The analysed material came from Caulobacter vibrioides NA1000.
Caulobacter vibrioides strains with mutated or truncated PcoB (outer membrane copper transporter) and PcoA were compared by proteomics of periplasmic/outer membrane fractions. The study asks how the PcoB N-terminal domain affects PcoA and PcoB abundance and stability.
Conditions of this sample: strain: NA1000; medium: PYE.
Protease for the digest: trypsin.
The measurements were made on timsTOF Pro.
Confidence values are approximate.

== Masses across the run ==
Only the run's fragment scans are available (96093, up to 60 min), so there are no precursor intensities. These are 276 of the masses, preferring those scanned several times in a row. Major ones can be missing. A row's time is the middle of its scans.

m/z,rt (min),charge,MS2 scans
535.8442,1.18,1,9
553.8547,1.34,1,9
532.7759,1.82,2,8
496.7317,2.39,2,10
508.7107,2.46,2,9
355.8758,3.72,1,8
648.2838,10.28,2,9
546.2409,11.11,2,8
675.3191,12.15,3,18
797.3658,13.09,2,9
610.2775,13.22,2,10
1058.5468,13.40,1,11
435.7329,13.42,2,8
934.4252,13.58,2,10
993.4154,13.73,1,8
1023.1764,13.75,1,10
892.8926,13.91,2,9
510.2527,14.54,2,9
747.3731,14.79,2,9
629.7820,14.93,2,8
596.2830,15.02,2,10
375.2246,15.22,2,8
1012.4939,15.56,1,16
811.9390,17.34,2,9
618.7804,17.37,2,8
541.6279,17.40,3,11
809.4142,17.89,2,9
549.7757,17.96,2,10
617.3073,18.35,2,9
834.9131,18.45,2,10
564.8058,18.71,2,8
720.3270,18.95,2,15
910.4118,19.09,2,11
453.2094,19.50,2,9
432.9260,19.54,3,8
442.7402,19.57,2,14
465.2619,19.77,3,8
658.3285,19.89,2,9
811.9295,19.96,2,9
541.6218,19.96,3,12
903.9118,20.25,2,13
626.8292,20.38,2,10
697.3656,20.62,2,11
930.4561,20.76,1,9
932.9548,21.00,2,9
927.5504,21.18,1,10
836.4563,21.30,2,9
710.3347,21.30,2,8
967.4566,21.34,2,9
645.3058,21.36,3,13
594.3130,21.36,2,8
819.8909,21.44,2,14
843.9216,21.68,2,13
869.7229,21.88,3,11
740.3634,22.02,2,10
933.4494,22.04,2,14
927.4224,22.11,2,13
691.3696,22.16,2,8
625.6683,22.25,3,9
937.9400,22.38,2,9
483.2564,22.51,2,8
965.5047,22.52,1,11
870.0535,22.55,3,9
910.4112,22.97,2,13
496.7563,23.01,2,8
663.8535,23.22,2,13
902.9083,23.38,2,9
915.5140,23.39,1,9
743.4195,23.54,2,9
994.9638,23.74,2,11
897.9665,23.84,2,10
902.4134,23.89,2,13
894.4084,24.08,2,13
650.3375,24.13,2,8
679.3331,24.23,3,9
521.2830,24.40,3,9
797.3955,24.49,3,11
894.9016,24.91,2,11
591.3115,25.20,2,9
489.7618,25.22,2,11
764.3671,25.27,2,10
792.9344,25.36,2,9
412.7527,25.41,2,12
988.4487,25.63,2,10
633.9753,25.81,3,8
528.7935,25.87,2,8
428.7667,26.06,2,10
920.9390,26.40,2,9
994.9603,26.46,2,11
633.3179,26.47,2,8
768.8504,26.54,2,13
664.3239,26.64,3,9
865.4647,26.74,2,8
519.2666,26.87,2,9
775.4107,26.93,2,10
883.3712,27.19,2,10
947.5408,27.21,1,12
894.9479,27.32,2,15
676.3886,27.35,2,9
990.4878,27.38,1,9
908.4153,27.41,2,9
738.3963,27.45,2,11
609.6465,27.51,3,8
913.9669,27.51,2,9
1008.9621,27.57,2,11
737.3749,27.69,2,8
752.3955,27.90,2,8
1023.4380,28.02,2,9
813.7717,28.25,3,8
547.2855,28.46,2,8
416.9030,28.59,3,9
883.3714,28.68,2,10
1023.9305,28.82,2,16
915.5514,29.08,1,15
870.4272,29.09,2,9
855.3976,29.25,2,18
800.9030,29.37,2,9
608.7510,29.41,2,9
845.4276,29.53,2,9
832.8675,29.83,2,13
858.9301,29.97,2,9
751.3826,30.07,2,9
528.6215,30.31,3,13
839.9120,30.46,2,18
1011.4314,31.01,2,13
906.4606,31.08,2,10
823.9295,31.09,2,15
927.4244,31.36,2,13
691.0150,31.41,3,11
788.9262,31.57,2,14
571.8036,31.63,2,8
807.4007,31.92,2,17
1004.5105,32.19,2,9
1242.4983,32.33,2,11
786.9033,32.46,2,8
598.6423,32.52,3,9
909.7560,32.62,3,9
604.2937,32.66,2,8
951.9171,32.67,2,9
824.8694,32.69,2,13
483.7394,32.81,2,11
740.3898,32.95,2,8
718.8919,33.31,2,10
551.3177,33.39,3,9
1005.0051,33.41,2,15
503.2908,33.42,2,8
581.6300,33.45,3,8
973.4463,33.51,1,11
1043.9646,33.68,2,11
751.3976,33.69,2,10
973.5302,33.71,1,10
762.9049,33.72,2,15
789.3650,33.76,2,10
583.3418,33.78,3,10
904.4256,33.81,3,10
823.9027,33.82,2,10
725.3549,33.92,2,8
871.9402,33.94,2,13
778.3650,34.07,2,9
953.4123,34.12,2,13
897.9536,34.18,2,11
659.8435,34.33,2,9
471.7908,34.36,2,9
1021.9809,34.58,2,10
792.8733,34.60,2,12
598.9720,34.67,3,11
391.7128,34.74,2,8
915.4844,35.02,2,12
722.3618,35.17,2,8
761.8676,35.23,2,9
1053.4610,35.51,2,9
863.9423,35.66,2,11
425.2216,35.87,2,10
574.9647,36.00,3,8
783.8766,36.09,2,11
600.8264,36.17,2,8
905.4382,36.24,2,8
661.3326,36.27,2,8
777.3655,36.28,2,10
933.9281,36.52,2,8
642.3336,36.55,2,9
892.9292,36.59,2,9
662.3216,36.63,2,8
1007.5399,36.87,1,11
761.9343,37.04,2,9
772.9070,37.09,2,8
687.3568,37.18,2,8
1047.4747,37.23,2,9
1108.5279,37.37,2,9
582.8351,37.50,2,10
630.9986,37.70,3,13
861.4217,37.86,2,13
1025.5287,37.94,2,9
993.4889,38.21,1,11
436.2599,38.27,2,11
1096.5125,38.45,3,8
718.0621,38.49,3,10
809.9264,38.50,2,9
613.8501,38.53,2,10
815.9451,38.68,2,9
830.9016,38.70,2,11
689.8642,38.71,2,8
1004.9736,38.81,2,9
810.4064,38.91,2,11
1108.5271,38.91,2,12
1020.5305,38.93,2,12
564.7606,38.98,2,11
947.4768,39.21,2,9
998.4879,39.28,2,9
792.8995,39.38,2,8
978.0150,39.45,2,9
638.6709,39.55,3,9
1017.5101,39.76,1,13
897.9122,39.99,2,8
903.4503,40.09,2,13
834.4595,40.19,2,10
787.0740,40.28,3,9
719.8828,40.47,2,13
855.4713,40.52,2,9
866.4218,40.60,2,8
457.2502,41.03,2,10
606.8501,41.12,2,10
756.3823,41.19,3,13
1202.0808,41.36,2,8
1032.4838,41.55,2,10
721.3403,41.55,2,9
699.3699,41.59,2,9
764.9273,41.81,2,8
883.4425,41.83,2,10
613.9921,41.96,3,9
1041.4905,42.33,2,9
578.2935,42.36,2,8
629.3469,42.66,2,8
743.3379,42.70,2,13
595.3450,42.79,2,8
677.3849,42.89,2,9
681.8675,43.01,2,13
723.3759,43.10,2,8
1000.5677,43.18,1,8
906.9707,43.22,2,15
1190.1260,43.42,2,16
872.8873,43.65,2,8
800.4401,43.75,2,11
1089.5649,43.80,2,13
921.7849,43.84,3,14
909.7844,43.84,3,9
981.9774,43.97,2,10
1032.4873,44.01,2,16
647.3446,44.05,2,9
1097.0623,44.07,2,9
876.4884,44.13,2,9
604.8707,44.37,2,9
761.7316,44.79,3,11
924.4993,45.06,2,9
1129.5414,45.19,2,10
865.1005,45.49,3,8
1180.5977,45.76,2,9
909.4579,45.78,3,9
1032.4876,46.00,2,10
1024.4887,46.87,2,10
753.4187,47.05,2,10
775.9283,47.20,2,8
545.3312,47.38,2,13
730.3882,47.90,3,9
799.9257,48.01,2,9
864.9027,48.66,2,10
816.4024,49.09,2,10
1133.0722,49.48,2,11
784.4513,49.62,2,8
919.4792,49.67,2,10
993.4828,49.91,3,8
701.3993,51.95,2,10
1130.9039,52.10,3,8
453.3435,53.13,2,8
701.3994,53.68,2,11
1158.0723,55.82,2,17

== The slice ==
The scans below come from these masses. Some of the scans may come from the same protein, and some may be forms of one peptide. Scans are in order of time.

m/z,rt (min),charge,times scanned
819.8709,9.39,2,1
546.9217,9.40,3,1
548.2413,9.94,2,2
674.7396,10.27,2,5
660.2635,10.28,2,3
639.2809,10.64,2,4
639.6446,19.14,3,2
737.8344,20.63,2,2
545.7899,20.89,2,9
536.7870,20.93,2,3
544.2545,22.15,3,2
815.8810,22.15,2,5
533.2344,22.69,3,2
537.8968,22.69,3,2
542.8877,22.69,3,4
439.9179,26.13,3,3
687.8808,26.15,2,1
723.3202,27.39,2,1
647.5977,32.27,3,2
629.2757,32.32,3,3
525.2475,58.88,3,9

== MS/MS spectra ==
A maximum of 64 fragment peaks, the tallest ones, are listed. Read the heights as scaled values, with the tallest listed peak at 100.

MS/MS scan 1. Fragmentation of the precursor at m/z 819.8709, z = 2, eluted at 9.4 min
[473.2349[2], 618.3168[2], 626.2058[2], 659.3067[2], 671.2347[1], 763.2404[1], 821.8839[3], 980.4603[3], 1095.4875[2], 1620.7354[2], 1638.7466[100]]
Peptide: TGK(cam)EADGYQNAGASGR (0.35); alternatively something unlisted (0.65)
Fragment ions: y10 (980.4603), y11 (1095.4875), b4 (473.2349), b6 (659.3067), precursor (1638.7466)

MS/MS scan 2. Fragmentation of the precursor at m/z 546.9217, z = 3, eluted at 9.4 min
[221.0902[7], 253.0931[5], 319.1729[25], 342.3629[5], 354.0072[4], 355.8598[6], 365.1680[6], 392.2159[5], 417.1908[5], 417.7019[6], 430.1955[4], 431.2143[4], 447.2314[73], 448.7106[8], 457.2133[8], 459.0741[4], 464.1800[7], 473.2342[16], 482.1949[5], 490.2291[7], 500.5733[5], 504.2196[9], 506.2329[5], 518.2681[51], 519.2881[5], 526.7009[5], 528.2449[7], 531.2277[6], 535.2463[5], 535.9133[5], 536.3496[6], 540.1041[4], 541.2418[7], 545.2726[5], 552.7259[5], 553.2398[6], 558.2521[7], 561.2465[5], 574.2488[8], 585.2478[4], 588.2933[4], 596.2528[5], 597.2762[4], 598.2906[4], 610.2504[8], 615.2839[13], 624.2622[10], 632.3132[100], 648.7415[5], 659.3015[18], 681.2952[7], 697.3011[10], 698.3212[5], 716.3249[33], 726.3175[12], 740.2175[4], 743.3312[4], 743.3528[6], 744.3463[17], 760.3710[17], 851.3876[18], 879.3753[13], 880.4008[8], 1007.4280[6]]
Peptide: TGK(cam)EADGYQNAGASGR (0.60); alternatively (cam)-TGKEADGYQNAGASGR (0.10); alternatively something unlisted (0.30)
The site of the modification is ambiguous.
Fragment ions for the first candidate: y3 (319.1729), y5 (447.2314), y6 (518.2681), y7 (632.3132), y8 (760.3710), b4 (473.2342), b6 (659.3015), b7 (716.3249), b8 (879.3753), b9 (1007.4280), b9(2+) (504.2196), b10(2+) (561.2465), y7-17 (615.2839), y8-17 (743.3528), b7-18 (698.3212), b10-17(2+) (552.7259), a8 (851.3876), precursor-17(3+) (541.2418), internal GY (221.0902), internal DGYQ (464.1800)

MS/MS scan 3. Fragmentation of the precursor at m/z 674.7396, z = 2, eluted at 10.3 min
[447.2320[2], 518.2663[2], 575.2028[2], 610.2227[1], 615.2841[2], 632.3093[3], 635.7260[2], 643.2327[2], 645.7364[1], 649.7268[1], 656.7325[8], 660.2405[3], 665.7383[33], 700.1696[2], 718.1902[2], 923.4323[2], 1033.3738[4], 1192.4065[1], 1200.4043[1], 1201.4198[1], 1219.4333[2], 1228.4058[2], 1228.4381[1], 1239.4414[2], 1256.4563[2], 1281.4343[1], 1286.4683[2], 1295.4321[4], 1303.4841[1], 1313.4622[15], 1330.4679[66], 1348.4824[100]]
Peptide: EADGYQNAGASGR plus an iron(III) ion in place of three protons (+52.911 Da), site not determined (0.40); alternatively something unlisted (0.60)
Fragment ions: y5 (447.2320), y6 (518.2663), y7 (632.3093), y9 (923.4323), y12 (1219.4333), y12(2+) (610.2227), y7-17 (615.2841), y12-18 (1201.4198), precursor-18(2+) (665.7383), precursor (1348.4824)

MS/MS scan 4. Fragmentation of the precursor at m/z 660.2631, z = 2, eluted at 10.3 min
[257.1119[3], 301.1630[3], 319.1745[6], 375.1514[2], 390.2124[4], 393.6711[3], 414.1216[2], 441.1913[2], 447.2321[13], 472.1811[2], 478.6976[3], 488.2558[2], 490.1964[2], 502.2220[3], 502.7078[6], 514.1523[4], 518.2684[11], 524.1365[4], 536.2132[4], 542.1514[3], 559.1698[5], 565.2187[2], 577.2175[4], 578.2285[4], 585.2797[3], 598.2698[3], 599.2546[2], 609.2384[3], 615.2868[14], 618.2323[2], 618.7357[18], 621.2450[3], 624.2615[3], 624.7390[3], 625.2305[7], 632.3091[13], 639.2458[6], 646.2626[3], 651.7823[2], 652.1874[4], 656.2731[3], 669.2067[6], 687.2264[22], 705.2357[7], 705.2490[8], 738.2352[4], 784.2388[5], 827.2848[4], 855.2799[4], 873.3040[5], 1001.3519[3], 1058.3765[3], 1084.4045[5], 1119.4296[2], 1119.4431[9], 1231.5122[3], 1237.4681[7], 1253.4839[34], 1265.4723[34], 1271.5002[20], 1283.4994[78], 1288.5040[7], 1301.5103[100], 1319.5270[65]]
Peptide: EADGYQNAGASGR with an aluminium ion in place of three protons (+23.958 Da); the site is not settled (0.40); alternatively something unlisted (0.60)
Fragment ions: y3 (319.1745), y4 (390.2124), y5 (447.2321), y6 (518.2684), y7 (632.3091), y11 (1119.4431), b8 (873.3040), b10 (1001.3519), y3-18 (301.1630), y7-17 (615.2868), b5-18 (542.1514), b7-18 (784.2388), b8-18 (855.2799), precursor (1319.5270)

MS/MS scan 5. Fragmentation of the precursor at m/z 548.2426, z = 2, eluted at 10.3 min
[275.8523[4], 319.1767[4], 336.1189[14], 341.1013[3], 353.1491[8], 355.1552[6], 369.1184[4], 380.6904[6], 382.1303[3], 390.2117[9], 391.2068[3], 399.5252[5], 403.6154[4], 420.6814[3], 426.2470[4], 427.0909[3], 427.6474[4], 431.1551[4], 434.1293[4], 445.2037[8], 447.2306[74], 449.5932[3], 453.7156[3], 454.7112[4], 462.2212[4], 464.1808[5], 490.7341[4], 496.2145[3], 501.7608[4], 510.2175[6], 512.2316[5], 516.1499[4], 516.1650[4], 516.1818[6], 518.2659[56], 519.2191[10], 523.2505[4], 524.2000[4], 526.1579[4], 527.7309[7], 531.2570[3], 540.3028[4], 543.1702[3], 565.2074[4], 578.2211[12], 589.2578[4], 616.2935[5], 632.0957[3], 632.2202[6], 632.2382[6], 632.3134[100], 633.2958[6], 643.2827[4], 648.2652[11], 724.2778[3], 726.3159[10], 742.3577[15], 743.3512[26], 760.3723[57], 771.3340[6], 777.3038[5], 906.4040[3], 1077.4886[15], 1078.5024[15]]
Peptide: DGYQNAGASGR (0.99)
Fragment ions: y3 (319.1767), y4 (390.2117), y5 (447.2306), y6 (518.2659), y7 (632.3134), y8 (760.3723), y8(2+) (380.6904), y9(2+) (462.2212), y10(2+) (490.7341), b3 (336.1189), b4 (464.1808), b5 (578.2211), b8 (777.3038), y8-18 (742.3577), y8-17 (743.3512), y9-17 (906.4040), y9-17(2+) (453.7156), b6-17 (632.2382)

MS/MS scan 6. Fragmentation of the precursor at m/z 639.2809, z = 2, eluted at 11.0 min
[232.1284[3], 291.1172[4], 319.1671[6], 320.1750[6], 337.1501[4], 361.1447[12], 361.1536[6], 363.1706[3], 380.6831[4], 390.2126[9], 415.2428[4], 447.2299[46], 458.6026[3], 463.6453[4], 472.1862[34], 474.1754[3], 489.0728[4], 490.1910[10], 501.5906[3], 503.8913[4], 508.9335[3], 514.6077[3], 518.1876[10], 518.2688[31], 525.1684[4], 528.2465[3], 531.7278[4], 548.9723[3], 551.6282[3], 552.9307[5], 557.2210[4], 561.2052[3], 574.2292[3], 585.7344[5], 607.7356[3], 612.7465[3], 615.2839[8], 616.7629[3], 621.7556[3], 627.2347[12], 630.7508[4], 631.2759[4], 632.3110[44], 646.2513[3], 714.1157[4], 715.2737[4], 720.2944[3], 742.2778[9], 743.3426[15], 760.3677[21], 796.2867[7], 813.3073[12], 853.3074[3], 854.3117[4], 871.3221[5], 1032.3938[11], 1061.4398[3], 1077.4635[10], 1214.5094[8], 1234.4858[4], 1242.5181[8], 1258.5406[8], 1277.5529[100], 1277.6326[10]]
Compared with scan 5, the neutral mass is about 182.08 Da heavier. Recurring here: that scan's y4, y5, y6, y7, y8 and y8(2+). Moved by the same mass: scan 5's b3 to 518.1876 (b5 here), b4 to 646.2513 (b6 here).
Peptide: EAD(-h2o)GYQNAGASGR (0.80); alternatively E(-h2o)ADGYQNAGASGR (0.10)
The site of the modification is ambiguous.
Fragment ions for the first candidate: y3 (319.1671), y4 (390.2126), y5 (447.2299), y6 (518.2688), y7 (632.3110), y8 (760.3677), y8(2+) (380.6831), y11 (1077.4635), b5 (518.1876), b6 (646.2513), y7-17 (615.2839), y8-17 (743.3426), b7-18 (742.2778), b8-18 (813.3073), b9-17 (871.3221), a5 (490.1910), precursor (1277.5529)

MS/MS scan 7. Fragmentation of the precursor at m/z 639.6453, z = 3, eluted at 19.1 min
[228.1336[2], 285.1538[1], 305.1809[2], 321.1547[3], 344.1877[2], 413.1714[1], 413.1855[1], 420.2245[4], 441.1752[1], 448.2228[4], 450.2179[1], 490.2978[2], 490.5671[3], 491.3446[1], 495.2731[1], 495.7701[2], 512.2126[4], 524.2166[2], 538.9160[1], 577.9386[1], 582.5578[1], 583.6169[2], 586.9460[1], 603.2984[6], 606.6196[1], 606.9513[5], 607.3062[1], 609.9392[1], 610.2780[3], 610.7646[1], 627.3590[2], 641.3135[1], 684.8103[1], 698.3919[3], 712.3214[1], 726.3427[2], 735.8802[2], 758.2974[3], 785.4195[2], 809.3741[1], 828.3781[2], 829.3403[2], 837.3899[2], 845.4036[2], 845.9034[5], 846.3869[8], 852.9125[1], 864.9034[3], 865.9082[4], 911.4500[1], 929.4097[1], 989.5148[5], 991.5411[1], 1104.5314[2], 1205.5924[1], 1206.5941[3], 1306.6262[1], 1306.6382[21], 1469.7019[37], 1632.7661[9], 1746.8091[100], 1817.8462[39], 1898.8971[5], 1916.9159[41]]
Peptide: VAGGYYTTDGFSAHK(cam)TGK (0.70); alternatively something unlisted (0.30)
Fragment ions: y3 (305.1809), y4 (490.2978), y5 (627.3590), y6 (698.3919), y7 (785.4195), y9 (989.5148), y10 (1104.5314), y11 (1205.5924), y11(2+) (603.2984), y12 (1306.6382), y13 (1469.7019), y14 (1632.7661), y15(2+) (845.4036), y16 (1746.8091), y17 (1817.8462), y17(3+) (606.6196), b3 (228.1336), b4 (285.1538), b5 (448.2228), b7 (712.3214), y13-18(2+) (726.3427), y16-18(2+) (864.9034), a5 (420.2245), precursor (1916.9159), internal GGYY (441.1752)

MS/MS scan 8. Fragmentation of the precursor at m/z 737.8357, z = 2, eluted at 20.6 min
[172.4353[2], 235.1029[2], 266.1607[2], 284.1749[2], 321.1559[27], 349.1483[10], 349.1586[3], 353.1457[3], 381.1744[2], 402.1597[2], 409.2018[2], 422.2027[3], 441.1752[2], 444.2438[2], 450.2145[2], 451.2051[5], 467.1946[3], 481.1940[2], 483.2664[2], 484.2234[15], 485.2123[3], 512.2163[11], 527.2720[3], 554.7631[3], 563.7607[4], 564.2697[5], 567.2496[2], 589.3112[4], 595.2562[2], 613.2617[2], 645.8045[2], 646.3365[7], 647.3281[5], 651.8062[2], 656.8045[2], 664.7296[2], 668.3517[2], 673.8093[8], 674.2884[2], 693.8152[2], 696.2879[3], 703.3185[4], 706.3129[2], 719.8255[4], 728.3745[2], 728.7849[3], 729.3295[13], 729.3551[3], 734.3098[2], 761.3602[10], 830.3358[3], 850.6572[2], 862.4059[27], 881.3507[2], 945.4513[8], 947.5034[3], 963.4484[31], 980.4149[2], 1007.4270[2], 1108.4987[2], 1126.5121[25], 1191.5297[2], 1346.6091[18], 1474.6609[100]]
Peptide: AGGYYTTDGFSAHK (0.99)
Fragment ions: y2 (284.1749), y5 (589.3112), y6 (646.3365), y7 (761.3602), y8 (862.4059), y9 (963.4484), y10 (1126.5121), y10(2+) (563.7607), y12 (1346.6091), y12(2+) (673.8093), b4 (349.1483), b5 (512.2163), b6 (613.2617), y2-18 (266.1607), y9-18 (945.4513), y10-18 (1108.4987), y10-18(2+) (554.7631), y13-17(2+) (693.8152), b6-18 (595.2562), b7-18 (696.2879), a4 (321.1559), a5 (484.2234), precursor-17(2+) (729.3295), precursor (1474.6609), internal GGYY (441.1752), internal YTTD (481.1940)

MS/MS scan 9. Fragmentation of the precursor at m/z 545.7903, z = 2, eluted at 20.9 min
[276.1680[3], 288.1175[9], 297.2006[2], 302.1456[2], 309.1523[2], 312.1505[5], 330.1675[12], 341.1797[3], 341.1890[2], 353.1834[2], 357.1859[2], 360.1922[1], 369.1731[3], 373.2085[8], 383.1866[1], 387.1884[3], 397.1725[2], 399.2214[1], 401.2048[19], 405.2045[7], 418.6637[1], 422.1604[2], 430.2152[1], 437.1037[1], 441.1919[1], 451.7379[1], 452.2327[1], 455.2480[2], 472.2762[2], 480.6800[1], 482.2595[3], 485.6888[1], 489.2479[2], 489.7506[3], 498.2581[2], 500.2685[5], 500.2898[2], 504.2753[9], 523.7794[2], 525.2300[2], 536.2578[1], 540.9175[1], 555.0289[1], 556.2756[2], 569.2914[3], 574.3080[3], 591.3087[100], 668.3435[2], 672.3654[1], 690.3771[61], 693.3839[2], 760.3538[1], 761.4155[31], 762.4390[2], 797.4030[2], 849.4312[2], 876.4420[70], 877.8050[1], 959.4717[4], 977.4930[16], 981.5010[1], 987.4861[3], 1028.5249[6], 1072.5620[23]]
Peptide: LTDAVSVETR (0.99)
Fragment ions: y2 (276.1680), y3 (405.2045), y4 (504.2753), y5 (591.3087), y6 (690.3771), y7 (761.4155), y8 (876.4420), y9 (977.4930), y9(2+) (489.2479), b3 (330.1675), b4 (401.2048), b5 (500.2685), y6-18 (672.3654), y8-17(2+) (430.2152), y9-18 (959.4717), b3-18 (312.1505), b4-18 (383.1866), b5-18 (482.2595), b6-18 (569.2914), b8-18 (797.4030), a4 (373.2085), a5 (472.2762), internal TDA (288.1175), internal TDAV (387.1884)

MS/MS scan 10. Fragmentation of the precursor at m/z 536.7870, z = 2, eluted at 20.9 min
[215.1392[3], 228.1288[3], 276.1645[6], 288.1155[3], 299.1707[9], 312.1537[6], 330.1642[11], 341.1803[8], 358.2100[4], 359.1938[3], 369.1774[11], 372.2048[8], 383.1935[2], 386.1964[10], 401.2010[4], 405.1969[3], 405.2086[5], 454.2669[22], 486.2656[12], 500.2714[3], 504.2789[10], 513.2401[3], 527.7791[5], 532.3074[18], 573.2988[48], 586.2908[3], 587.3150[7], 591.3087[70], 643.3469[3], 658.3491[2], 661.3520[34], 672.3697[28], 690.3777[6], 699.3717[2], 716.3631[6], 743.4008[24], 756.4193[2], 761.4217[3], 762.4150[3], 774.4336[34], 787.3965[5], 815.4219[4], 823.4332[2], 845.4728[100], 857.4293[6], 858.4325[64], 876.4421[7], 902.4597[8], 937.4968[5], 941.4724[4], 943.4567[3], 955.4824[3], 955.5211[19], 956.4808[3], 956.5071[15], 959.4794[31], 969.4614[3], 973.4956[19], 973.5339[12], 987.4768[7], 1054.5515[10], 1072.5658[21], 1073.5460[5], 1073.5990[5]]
Against scan 9, this peptide measures about 18.01 Da lighter. The peaks in common include scan 9's b3, b4, b5, y2, y3 and y4. Shifted by that mass: that scan's y5 to 573.2988, y6 to 672.3697, y7 to 743.4008, y8 to 858.4325, y9 to 959.4794.
Peptide: LTDAVS(-h2o)VETR (0.85); alternatively something unlisted (0.15)
Fragment ions: y2 (276.1645), y3 (405.2086), y4 (504.2789), y5 (573.2988), y6 (672.3697), y7 (743.4008), y7(2+) (372.2048), y8 (858.4325), y9 (959.4794), b2 (215.1392), b3 (330.1642), b4 (401.2010), b5 (500.2714), y4-18 (486.2656), y9-18 (941.4724), b3-18 (312.1537), b4-18 (383.1935), precursor-18(2+) (527.7791), precursor (1072.5658)

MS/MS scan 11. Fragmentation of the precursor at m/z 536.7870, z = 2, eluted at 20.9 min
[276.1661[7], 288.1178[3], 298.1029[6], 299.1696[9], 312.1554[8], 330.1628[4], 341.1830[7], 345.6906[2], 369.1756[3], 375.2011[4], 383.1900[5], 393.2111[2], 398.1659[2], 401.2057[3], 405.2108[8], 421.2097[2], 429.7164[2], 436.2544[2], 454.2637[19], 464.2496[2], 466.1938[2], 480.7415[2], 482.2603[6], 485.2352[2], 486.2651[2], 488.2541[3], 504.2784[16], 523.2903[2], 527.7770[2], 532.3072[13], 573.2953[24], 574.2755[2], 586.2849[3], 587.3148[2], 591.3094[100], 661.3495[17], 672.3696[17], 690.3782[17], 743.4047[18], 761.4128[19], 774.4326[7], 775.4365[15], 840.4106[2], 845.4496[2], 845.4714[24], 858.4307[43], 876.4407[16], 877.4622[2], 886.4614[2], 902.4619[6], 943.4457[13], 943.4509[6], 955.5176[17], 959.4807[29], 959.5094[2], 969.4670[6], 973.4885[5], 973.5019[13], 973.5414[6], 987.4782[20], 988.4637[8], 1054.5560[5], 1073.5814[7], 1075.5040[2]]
Same precursor as scan 10 and at about the same time. A modification may sit on another residue here, which would move the fragments between the two sites. Recurring here: scan 10's y2, y3, y4, y8 and y9.
Peptide: LTD(-h2o)AVSVETR (0.70); alternatively LT(-h2o)DAVSVETR (0.10); alternatively something unlisted (0.20)
The site of the modification is ambiguous.
Fragment ions for the first candidate: y2 (276.1661), y3 (405.2108), y4 (504.2784), y5 (591.3094), y6 (690.3782), y6(2+) (345.6906), y7 (761.4128), y8 (858.4307), y8(2+) (429.7164), y9 (959.4807), b3 (312.1554), b4 (383.1900), b5 (482.2603), y4-18 (486.2651), y5-18 (573.2953), y5-17 (574.2755), y6-18 (672.3696), y7-18 (743.4047), y8-18 (840.4106), y8-17(2+) (421.2097), b5-18 (464.2496), a5 (454.2637), precursor-18(2+) (527.7770), internal VET (330.1628), internal TD(-h2o)AV (369.1756)

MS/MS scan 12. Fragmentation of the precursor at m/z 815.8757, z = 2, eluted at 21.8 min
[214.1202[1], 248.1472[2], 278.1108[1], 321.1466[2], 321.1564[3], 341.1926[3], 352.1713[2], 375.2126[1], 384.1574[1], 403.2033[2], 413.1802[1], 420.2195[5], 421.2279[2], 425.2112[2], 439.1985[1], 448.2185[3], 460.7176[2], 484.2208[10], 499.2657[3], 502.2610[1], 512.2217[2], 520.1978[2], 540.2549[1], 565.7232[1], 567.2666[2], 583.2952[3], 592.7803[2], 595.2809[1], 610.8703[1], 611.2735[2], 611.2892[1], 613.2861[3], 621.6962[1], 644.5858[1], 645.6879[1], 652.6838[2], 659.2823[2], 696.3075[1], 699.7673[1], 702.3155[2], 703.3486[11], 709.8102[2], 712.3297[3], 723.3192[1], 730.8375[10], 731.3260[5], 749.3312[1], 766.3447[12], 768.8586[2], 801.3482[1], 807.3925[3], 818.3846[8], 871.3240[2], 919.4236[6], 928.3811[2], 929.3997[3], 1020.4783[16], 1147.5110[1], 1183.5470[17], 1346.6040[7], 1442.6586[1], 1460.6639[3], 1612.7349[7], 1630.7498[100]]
Peptide: VAGGYYTTDGFSAH(cam)K (0.70); alternatively something unlisted (0.30)
Fragment ions: y2 (341.1926), y4 (499.2657), y6 (703.3486), y7 (818.3846), y8 (919.4236), y9 (1020.4783), y10 (1183.5470), y11 (1346.6040), y12(2+) (702.3155), y13 (1460.6639), y13(2+) (730.8375), y14(2+) (766.3447), b5 (448.2185), b6 (611.2892), b7 (712.3297), y7-17 (801.3482), y13-18 (1442.6586), precursor (1630.7498), internal GYY (384.1574)

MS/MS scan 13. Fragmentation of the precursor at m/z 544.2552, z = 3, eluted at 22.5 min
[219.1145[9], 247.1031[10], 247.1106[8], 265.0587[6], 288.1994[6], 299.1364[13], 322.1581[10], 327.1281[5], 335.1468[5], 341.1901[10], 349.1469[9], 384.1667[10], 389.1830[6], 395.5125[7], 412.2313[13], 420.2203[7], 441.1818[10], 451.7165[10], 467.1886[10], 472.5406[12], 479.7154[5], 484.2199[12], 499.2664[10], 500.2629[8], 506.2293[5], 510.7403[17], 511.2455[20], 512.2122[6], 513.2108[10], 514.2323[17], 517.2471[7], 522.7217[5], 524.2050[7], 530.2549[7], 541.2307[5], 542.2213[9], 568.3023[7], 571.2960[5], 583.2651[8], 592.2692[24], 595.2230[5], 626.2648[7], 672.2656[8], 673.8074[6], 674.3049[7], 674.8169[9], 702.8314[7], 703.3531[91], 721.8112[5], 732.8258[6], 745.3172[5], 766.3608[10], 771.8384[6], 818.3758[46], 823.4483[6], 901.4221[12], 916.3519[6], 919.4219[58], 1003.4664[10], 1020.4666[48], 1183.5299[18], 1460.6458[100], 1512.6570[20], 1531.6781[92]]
Peptide: VAGGYYTTDGFSAH(cam)K (0.65); alternatively VAGGYYTTDGFSAHK(cam) (0.10); alternatively something unlisted (0.25)
The site of the modification is ambiguous.
Fragment ions for the first candidate: y2 (341.1901), y3 (412.2313), y4 (499.2664), y6 (703.3531), y7 (818.3758), y8 (919.4219), y9 (1020.4666), y9(2+) (510.7403), y10 (1183.5299), y10(2+) (592.2692), y11(2+) (673.8074), y13 (1460.6458), y14 (1531.6781), y8-18 (901.4221), y9-17 (1003.4664), y10-18(2+) (583.2651), y13-18(2+) (721.8112), internal AGGY (349.1469), y9(2+) isotope (511.2455), y11(2+) isotope (674.3049)

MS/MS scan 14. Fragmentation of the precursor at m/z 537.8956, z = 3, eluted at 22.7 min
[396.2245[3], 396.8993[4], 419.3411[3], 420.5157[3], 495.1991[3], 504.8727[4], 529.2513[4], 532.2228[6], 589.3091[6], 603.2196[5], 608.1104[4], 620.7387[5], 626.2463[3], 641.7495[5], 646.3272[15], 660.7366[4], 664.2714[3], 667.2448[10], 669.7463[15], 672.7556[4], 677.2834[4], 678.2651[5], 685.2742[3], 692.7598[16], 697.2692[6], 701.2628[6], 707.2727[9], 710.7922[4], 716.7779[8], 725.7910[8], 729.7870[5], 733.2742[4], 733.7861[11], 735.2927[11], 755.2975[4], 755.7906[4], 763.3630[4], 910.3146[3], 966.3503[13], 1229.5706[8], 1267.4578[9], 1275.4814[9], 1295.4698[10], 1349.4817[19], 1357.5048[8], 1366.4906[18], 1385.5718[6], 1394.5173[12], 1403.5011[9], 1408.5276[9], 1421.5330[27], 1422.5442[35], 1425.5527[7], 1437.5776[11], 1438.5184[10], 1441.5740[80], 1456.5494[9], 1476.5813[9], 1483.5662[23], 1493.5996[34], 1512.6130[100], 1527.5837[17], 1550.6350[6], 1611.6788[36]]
Peptide: not identified

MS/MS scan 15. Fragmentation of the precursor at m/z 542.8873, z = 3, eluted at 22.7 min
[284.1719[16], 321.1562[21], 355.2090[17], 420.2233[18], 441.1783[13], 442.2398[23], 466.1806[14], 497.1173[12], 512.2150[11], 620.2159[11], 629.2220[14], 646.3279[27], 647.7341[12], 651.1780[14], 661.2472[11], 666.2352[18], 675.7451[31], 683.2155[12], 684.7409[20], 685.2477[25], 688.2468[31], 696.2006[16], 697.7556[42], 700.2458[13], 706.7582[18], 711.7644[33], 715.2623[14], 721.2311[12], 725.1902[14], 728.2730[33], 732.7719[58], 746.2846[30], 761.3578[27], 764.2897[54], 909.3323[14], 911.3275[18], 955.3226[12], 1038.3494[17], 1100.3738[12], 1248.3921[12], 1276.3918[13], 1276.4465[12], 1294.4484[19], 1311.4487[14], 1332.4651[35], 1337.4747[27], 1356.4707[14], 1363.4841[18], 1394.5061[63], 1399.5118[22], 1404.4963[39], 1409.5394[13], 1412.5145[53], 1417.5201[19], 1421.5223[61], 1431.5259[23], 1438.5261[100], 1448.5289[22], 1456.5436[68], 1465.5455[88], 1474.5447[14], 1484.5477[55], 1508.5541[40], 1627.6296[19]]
Peptide: VAGGYYTTDGFSAHK, carrying an iron(III) ion in place of three protons (+52.911 Da) at an undetermined site (0.90)
Fragment ions: y2 (284.1719), y3 (355.2090), y4 (442.2398), y6 (646.3279), y12 (1399.5118), y13 (1456.5436), y14(2+) (764.2897), b10 (1038.3494), y13-18 (1438.5261), internal GGYY (441.1783)

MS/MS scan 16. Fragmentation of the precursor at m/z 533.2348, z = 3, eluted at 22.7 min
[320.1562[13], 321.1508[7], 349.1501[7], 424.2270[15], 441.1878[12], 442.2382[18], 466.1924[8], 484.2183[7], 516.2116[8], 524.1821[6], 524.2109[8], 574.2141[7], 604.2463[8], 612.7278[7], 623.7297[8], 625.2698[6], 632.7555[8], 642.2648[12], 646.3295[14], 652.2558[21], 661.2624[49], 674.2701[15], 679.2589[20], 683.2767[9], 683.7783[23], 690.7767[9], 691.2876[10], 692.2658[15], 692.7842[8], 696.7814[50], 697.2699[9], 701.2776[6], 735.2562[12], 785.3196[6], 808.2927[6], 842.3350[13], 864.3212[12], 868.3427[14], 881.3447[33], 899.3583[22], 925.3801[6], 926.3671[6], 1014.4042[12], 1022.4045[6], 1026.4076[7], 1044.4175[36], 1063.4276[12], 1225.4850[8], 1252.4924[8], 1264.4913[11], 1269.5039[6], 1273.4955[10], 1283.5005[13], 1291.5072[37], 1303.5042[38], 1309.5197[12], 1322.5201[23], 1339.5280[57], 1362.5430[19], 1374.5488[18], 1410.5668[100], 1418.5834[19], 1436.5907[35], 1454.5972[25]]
Peptide: VAGGYYTTDGFSAHK, carrying an aluminium ion in place of three protons (+23.958 Da) at an undetermined site (0.40); alternatively something unlisted (0.60)
Fragment ions: y4 (442.2382), y6 (646.3295), y7 (785.3196), y4-18 (424.2270), y8-18 (868.3427), y13-17 (1410.5668), b12-18 (1225.4850)

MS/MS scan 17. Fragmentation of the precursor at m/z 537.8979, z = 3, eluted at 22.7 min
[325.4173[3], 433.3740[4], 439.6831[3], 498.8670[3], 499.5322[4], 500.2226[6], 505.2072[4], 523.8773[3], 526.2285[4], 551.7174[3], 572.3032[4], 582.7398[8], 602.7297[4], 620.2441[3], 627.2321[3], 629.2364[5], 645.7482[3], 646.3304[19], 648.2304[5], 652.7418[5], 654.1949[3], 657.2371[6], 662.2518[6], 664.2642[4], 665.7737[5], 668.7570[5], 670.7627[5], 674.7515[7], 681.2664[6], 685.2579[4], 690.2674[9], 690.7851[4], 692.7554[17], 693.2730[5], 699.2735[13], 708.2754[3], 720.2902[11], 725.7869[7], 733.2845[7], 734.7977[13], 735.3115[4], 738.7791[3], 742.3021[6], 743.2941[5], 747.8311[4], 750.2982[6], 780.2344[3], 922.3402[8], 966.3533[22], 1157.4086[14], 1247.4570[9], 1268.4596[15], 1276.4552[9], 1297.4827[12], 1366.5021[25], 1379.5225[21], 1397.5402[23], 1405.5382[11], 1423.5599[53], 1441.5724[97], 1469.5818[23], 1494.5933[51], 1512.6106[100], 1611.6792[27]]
Peptide: none found

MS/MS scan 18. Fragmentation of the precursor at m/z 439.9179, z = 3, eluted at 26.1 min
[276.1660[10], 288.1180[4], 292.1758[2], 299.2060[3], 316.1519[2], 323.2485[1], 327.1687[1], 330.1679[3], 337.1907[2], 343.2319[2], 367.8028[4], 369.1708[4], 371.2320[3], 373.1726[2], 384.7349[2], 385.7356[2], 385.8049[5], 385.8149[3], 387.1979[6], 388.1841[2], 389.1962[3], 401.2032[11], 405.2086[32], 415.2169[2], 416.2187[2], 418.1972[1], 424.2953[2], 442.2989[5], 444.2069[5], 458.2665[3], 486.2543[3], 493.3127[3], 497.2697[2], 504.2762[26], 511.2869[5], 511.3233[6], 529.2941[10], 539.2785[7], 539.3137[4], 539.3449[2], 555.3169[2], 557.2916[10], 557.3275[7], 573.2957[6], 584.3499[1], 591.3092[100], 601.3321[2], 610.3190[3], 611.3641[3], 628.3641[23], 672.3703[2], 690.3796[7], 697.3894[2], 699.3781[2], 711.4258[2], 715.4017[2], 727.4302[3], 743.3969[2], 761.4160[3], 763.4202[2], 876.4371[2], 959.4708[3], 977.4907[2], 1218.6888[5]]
Compared with scan 9, this peptide measures about 227.17 Da heavier. The peaks in common include that scan's y2, y3, y4, y5, y6, y7, y8 and y9. Shifted by that mass: that scan's b3 to 557.3275 (b5 here), b4 to 628.3641 (b6 here), b5 to 727.4302 (b7 here).
Peptide: VKLTDAVSVETR (0.99)
Fragment ions: y2 (276.1660), y3 (405.2086), y4 (504.2762), y5 (591.3092), y6 (690.3796), y7 (761.4160), y8 (876.4371), y9 (977.4907), y11 (1218.6888), b4 (442.2989), b5 (557.3275), b6 (628.3641), b7 (727.4302), y3-18 (387.1979), y3-17 (388.1841), y5-18 (573.2957), y6-18 (672.3703), y7-18 (743.3969), y9-18 (959.4708), y11-17(2+) (601.3321), b3-18 (323.2485), b4-18 (424.2953), b5-18 (539.3137), internal TDA (288.1180), internal SVE (316.1519), internal LTD (330.1679), internal KLT (343.2319), internal DAVS (373.1726), internal LTDA (401.2032), internal VSVE (415.2169)

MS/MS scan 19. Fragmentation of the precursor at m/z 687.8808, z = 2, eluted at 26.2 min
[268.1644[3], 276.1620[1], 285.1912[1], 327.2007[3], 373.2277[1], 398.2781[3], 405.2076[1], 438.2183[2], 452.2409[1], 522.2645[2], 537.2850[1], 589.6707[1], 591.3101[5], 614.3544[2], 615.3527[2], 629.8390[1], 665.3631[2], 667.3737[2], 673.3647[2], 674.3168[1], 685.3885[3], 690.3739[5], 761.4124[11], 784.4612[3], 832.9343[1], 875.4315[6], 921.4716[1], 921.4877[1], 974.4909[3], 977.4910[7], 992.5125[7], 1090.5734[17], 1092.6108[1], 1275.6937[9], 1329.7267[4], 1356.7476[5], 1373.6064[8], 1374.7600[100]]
Against scan 18, this peptide measures about 57.02 Da heavier. Recurring here: scan 18's y2, y3, y5, y6, y7 and y9. Moved by the same mass: scan 18's b5 to 614.3544, b6 to 685.3885, b7 to 784.4612, y11 to 1275.6937.
Peptide: VK(cam)LTDAVSVETR (0.90)
Fragment ions: y2 (276.1620), y3 (405.2076), y5 (591.3101), y6 (690.3739), y7 (761.4124), y9 (977.4910), y10 (1090.5734), y11 (1275.6937), b2 (285.1912), b3 (398.2781), b5 (614.3544), b6 (685.3885), b7 (784.4612), y6-17 (673.3647), y10-17(2+) (537.2850), y11-17(2+) (629.8390), b2-17 (268.1644), b6-18 (667.3737), precursor (1374.7600)

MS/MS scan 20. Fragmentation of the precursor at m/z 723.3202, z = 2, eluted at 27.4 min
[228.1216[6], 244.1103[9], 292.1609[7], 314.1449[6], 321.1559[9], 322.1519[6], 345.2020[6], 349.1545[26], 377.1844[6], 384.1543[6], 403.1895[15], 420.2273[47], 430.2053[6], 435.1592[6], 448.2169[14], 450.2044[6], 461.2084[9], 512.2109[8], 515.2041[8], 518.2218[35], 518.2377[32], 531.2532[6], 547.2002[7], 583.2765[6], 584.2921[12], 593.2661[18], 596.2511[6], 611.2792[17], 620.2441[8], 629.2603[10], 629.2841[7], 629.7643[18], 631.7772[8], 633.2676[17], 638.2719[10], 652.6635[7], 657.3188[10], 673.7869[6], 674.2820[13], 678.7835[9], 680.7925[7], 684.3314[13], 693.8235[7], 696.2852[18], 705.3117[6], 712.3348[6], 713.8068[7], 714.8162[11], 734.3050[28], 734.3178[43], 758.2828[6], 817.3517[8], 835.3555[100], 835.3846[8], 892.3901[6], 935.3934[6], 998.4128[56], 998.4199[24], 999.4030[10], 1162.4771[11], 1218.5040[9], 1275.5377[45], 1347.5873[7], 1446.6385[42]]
Against scan 15, this peptide measures about 181.01 Da lighter. Moved by the same mass, divided by the ion's charge: that scan's y12 to 1218.5040 (y11 here), y13 to 1275.5377 (y12 here), y14(2+) to 673.7869 (y13(2+) here).
Peptide: VAGGYYTTDGFSAH (0.99)
Fragment ions: y3 (314.1449), y4 (461.2084), y5 (518.2377), y6 (633.2676), y7 (734.3050), y8 (835.3555), y9 (998.4199), y11 (1218.5040), y12 (1275.5377), y12(2+) (638.2719), y13(2+) (673.7869), b5 (448.2169), b6 (611.2792), b7 (712.3348), y8-18 (817.3517), y12-18(2+) (629.2603), b5-18 (430.2053), b6-18 (593.2661), a7 (684.3314), precursor-17(2+) (714.8162), internal GYY (384.1543)

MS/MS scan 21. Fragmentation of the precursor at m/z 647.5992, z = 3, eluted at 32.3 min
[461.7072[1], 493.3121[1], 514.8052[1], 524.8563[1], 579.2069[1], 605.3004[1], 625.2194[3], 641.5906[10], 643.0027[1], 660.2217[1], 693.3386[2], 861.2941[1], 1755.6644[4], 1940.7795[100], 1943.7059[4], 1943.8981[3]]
Peptide: GKNDFDGFNTDSPEFGR and a potassium ion in place of a proton (+37.956 Da), position not fixed by the fragments (0.40); alternatively something unlisted (0.60)
Fragment ions: y5 (605.3004), y15 (1755.6644), b11(2+) (625.2194), b12-17(2+) (660.2217), precursor-18(3+) (641.5906), precursor (1940.7795)

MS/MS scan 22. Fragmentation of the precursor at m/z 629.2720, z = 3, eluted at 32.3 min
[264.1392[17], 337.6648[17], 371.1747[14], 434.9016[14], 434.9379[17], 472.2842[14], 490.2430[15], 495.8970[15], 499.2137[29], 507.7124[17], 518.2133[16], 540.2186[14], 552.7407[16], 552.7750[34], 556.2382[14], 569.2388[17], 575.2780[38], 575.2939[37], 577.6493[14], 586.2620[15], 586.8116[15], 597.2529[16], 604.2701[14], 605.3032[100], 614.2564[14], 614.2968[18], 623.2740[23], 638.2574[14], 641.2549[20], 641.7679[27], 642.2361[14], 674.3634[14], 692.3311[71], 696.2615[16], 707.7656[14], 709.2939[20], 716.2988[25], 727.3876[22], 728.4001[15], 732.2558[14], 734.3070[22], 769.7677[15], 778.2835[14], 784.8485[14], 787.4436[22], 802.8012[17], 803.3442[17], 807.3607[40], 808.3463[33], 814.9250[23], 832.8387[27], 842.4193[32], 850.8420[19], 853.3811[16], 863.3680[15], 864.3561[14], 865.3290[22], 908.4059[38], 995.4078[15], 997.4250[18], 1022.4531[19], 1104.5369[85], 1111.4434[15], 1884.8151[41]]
Peptide: GKNDFDGFN(-nh3)TDSPEFGR (0.25); alternatively GKN(-nh3)DFDGFNTDSPEFGR (0.05); alternatively something unlisted (0.70)
The site of the modification is ambiguous.
Fragment ions for the first candidate: y5 (605.3032), y6 (692.3311), y7 (807.3607), y8 (908.4059), y15(2+) (850.8420), b7 (734.3070), b10(2+) (540.2186), b12(2+) (641.2549), y4-18 (490.2430), y6-18(2+) (337.6648), b7-18 (716.2988), b8-18 (863.3680), b8-17 (864.3561)

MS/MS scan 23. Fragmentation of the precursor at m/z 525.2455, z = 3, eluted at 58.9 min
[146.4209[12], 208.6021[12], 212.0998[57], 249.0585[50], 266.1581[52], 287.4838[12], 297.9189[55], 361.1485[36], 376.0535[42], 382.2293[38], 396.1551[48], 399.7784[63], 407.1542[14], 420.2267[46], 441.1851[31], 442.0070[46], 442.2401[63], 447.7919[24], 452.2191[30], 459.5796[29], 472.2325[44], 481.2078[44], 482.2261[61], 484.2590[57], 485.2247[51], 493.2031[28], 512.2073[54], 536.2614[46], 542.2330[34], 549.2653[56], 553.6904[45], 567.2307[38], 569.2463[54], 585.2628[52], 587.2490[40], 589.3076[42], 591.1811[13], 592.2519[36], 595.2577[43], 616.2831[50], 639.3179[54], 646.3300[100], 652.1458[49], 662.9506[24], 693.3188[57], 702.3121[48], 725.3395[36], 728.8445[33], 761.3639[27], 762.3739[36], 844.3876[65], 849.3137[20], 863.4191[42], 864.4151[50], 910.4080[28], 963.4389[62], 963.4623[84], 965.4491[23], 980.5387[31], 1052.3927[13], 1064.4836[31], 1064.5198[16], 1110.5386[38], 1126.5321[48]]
Compared with scan 8, the neutral mass is about 99.06 Da heavier. Shared peaks include that scan's y5, y6, y7, y9 and y10.
Peptide: VAGGYYTTDGFSAHK (0.99)
Fragment ions: y4 (442.2401), y5 (589.3076), y6 (646.3300), y7 (761.3639), y9 (963.4623), y9(2+) (482.2261), y10 (1126.5321), y13(2+) (702.3121), y8-18 (844.3876), y13-18(2+) (693.3188), b9-18 (910.4080), internal DGFS (407.1542)

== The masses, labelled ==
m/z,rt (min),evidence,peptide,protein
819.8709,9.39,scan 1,TGK(cam)EADGYQNAGASGR (only a guess),"Vitamin B12 receptor (A0A0H3C7I0), if the peptide is right"
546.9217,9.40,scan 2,TGK(cam)EADGYQNAGASGR (uncertain),"Vitamin B12 receptor (A0A0H3C7I0), if the peptide is right"
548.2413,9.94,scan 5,DGYQNAGASGR,Vitamin B12 receptor (A0A0H3C7I0)
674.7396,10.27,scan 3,"EADGYQNAGASGR, carrying an iron(III) ion in place of three protons (+52.911 Da) at an undetermined site (only a guess)","Vitamin B12 receptor (A0A0H3C7I0), if the peptide is right"
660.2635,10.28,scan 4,EADGYQNAGASGR with an aluminium ion in place of three protons (+23.958 Da) (unlocalised) (only a guess),"Vitamin B12 receptor (A0A0H3C7I0), if the peptide is right"
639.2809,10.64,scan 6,EAD(-h2o)GYQNAGASGR (site uncertain),Vitamin B12 receptor (A0A0H3C7I0)
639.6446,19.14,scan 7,VAGGYYTTDGFSAHK(cam)TGK (uncertain),"Vitamin B12 receptor (A0A0H3C7I0), if the peptide is right"
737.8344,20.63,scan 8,AGGYYTTDGFSAHK,Vitamin B12 receptor (A0A0H3C7I0)
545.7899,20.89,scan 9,LTDAVSVETR,Vitamin B12 receptor (A0A0H3C7I0)
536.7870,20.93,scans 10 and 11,LTDAVS(-h2o)VETR,Vitamin B12 receptor (A0A0H3C7I0)
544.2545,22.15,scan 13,VAGGYYTTDGFSAH(cam)K (uncertain),"Vitamin B12 receptor (A0A0H3C7I0), if the peptide is right"
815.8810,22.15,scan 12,VAGGYYTTDGFSAH(cam)K (uncertain),"Vitamin B12 receptor (A0A0H3C7I0), if the peptide is right"
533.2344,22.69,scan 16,"VAGGYYTTDGFSAHK, carrying an aluminium ion in place of three protons (+23.958 Da) at an undetermined site (only a guess)","Vitamin B12 receptor (A0A0H3C7I0), if the peptide is right"
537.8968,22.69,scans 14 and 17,unknown,-
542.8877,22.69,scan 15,"VAGGYYTTDGFSAHK, carrying an iron(III) ion in place of three protons (+52.911 Da) at an undetermined site",Vitamin B12 receptor (A0A0H3C7I0)
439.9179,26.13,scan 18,VKLTDAVSVETR,Vitamin B12 receptor (A0A0H3C7I0)
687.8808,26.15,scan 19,VK(cam)LTDAVSVETR,Vitamin B12 receptor (A0A0H3C7I0)
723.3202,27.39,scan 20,VAGGYYTTDGFSAH,Vitamin B12 receptor (A0A0H3C7I0)
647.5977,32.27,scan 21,"GKNDFDGFNTDSPEFGR, carrying a potassium ion in place of a proton (+37.956 Da) at an undetermined site (only a guess)","Vitamin B12 receptor (A0A0H3C7I0), if the peptide is right"
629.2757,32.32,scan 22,GKNDFDGFN(-nh3)TDSPEFGR (only a guess),"Vitamin B12 receptor (A0A0H3C7I0), if the peptide is right"
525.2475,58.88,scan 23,VAGGYYTTDGFSAHK,Vitamin B12 receptor (A0A0H3C7I0)

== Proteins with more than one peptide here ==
- Scans 5, 6, 8, 9, 10, 15, 18, 19, 20 and 23: 7 peptides of Vitamin B12 receptor (CCNA_01826, A0A0H3C7I0). These scans cover residues 206-220, 224-236 and 239-250 of its 650 residues. Scans 1, 2, 3, 4, 7, 11, 12, 13, 16, 21 and 22 may belong here too.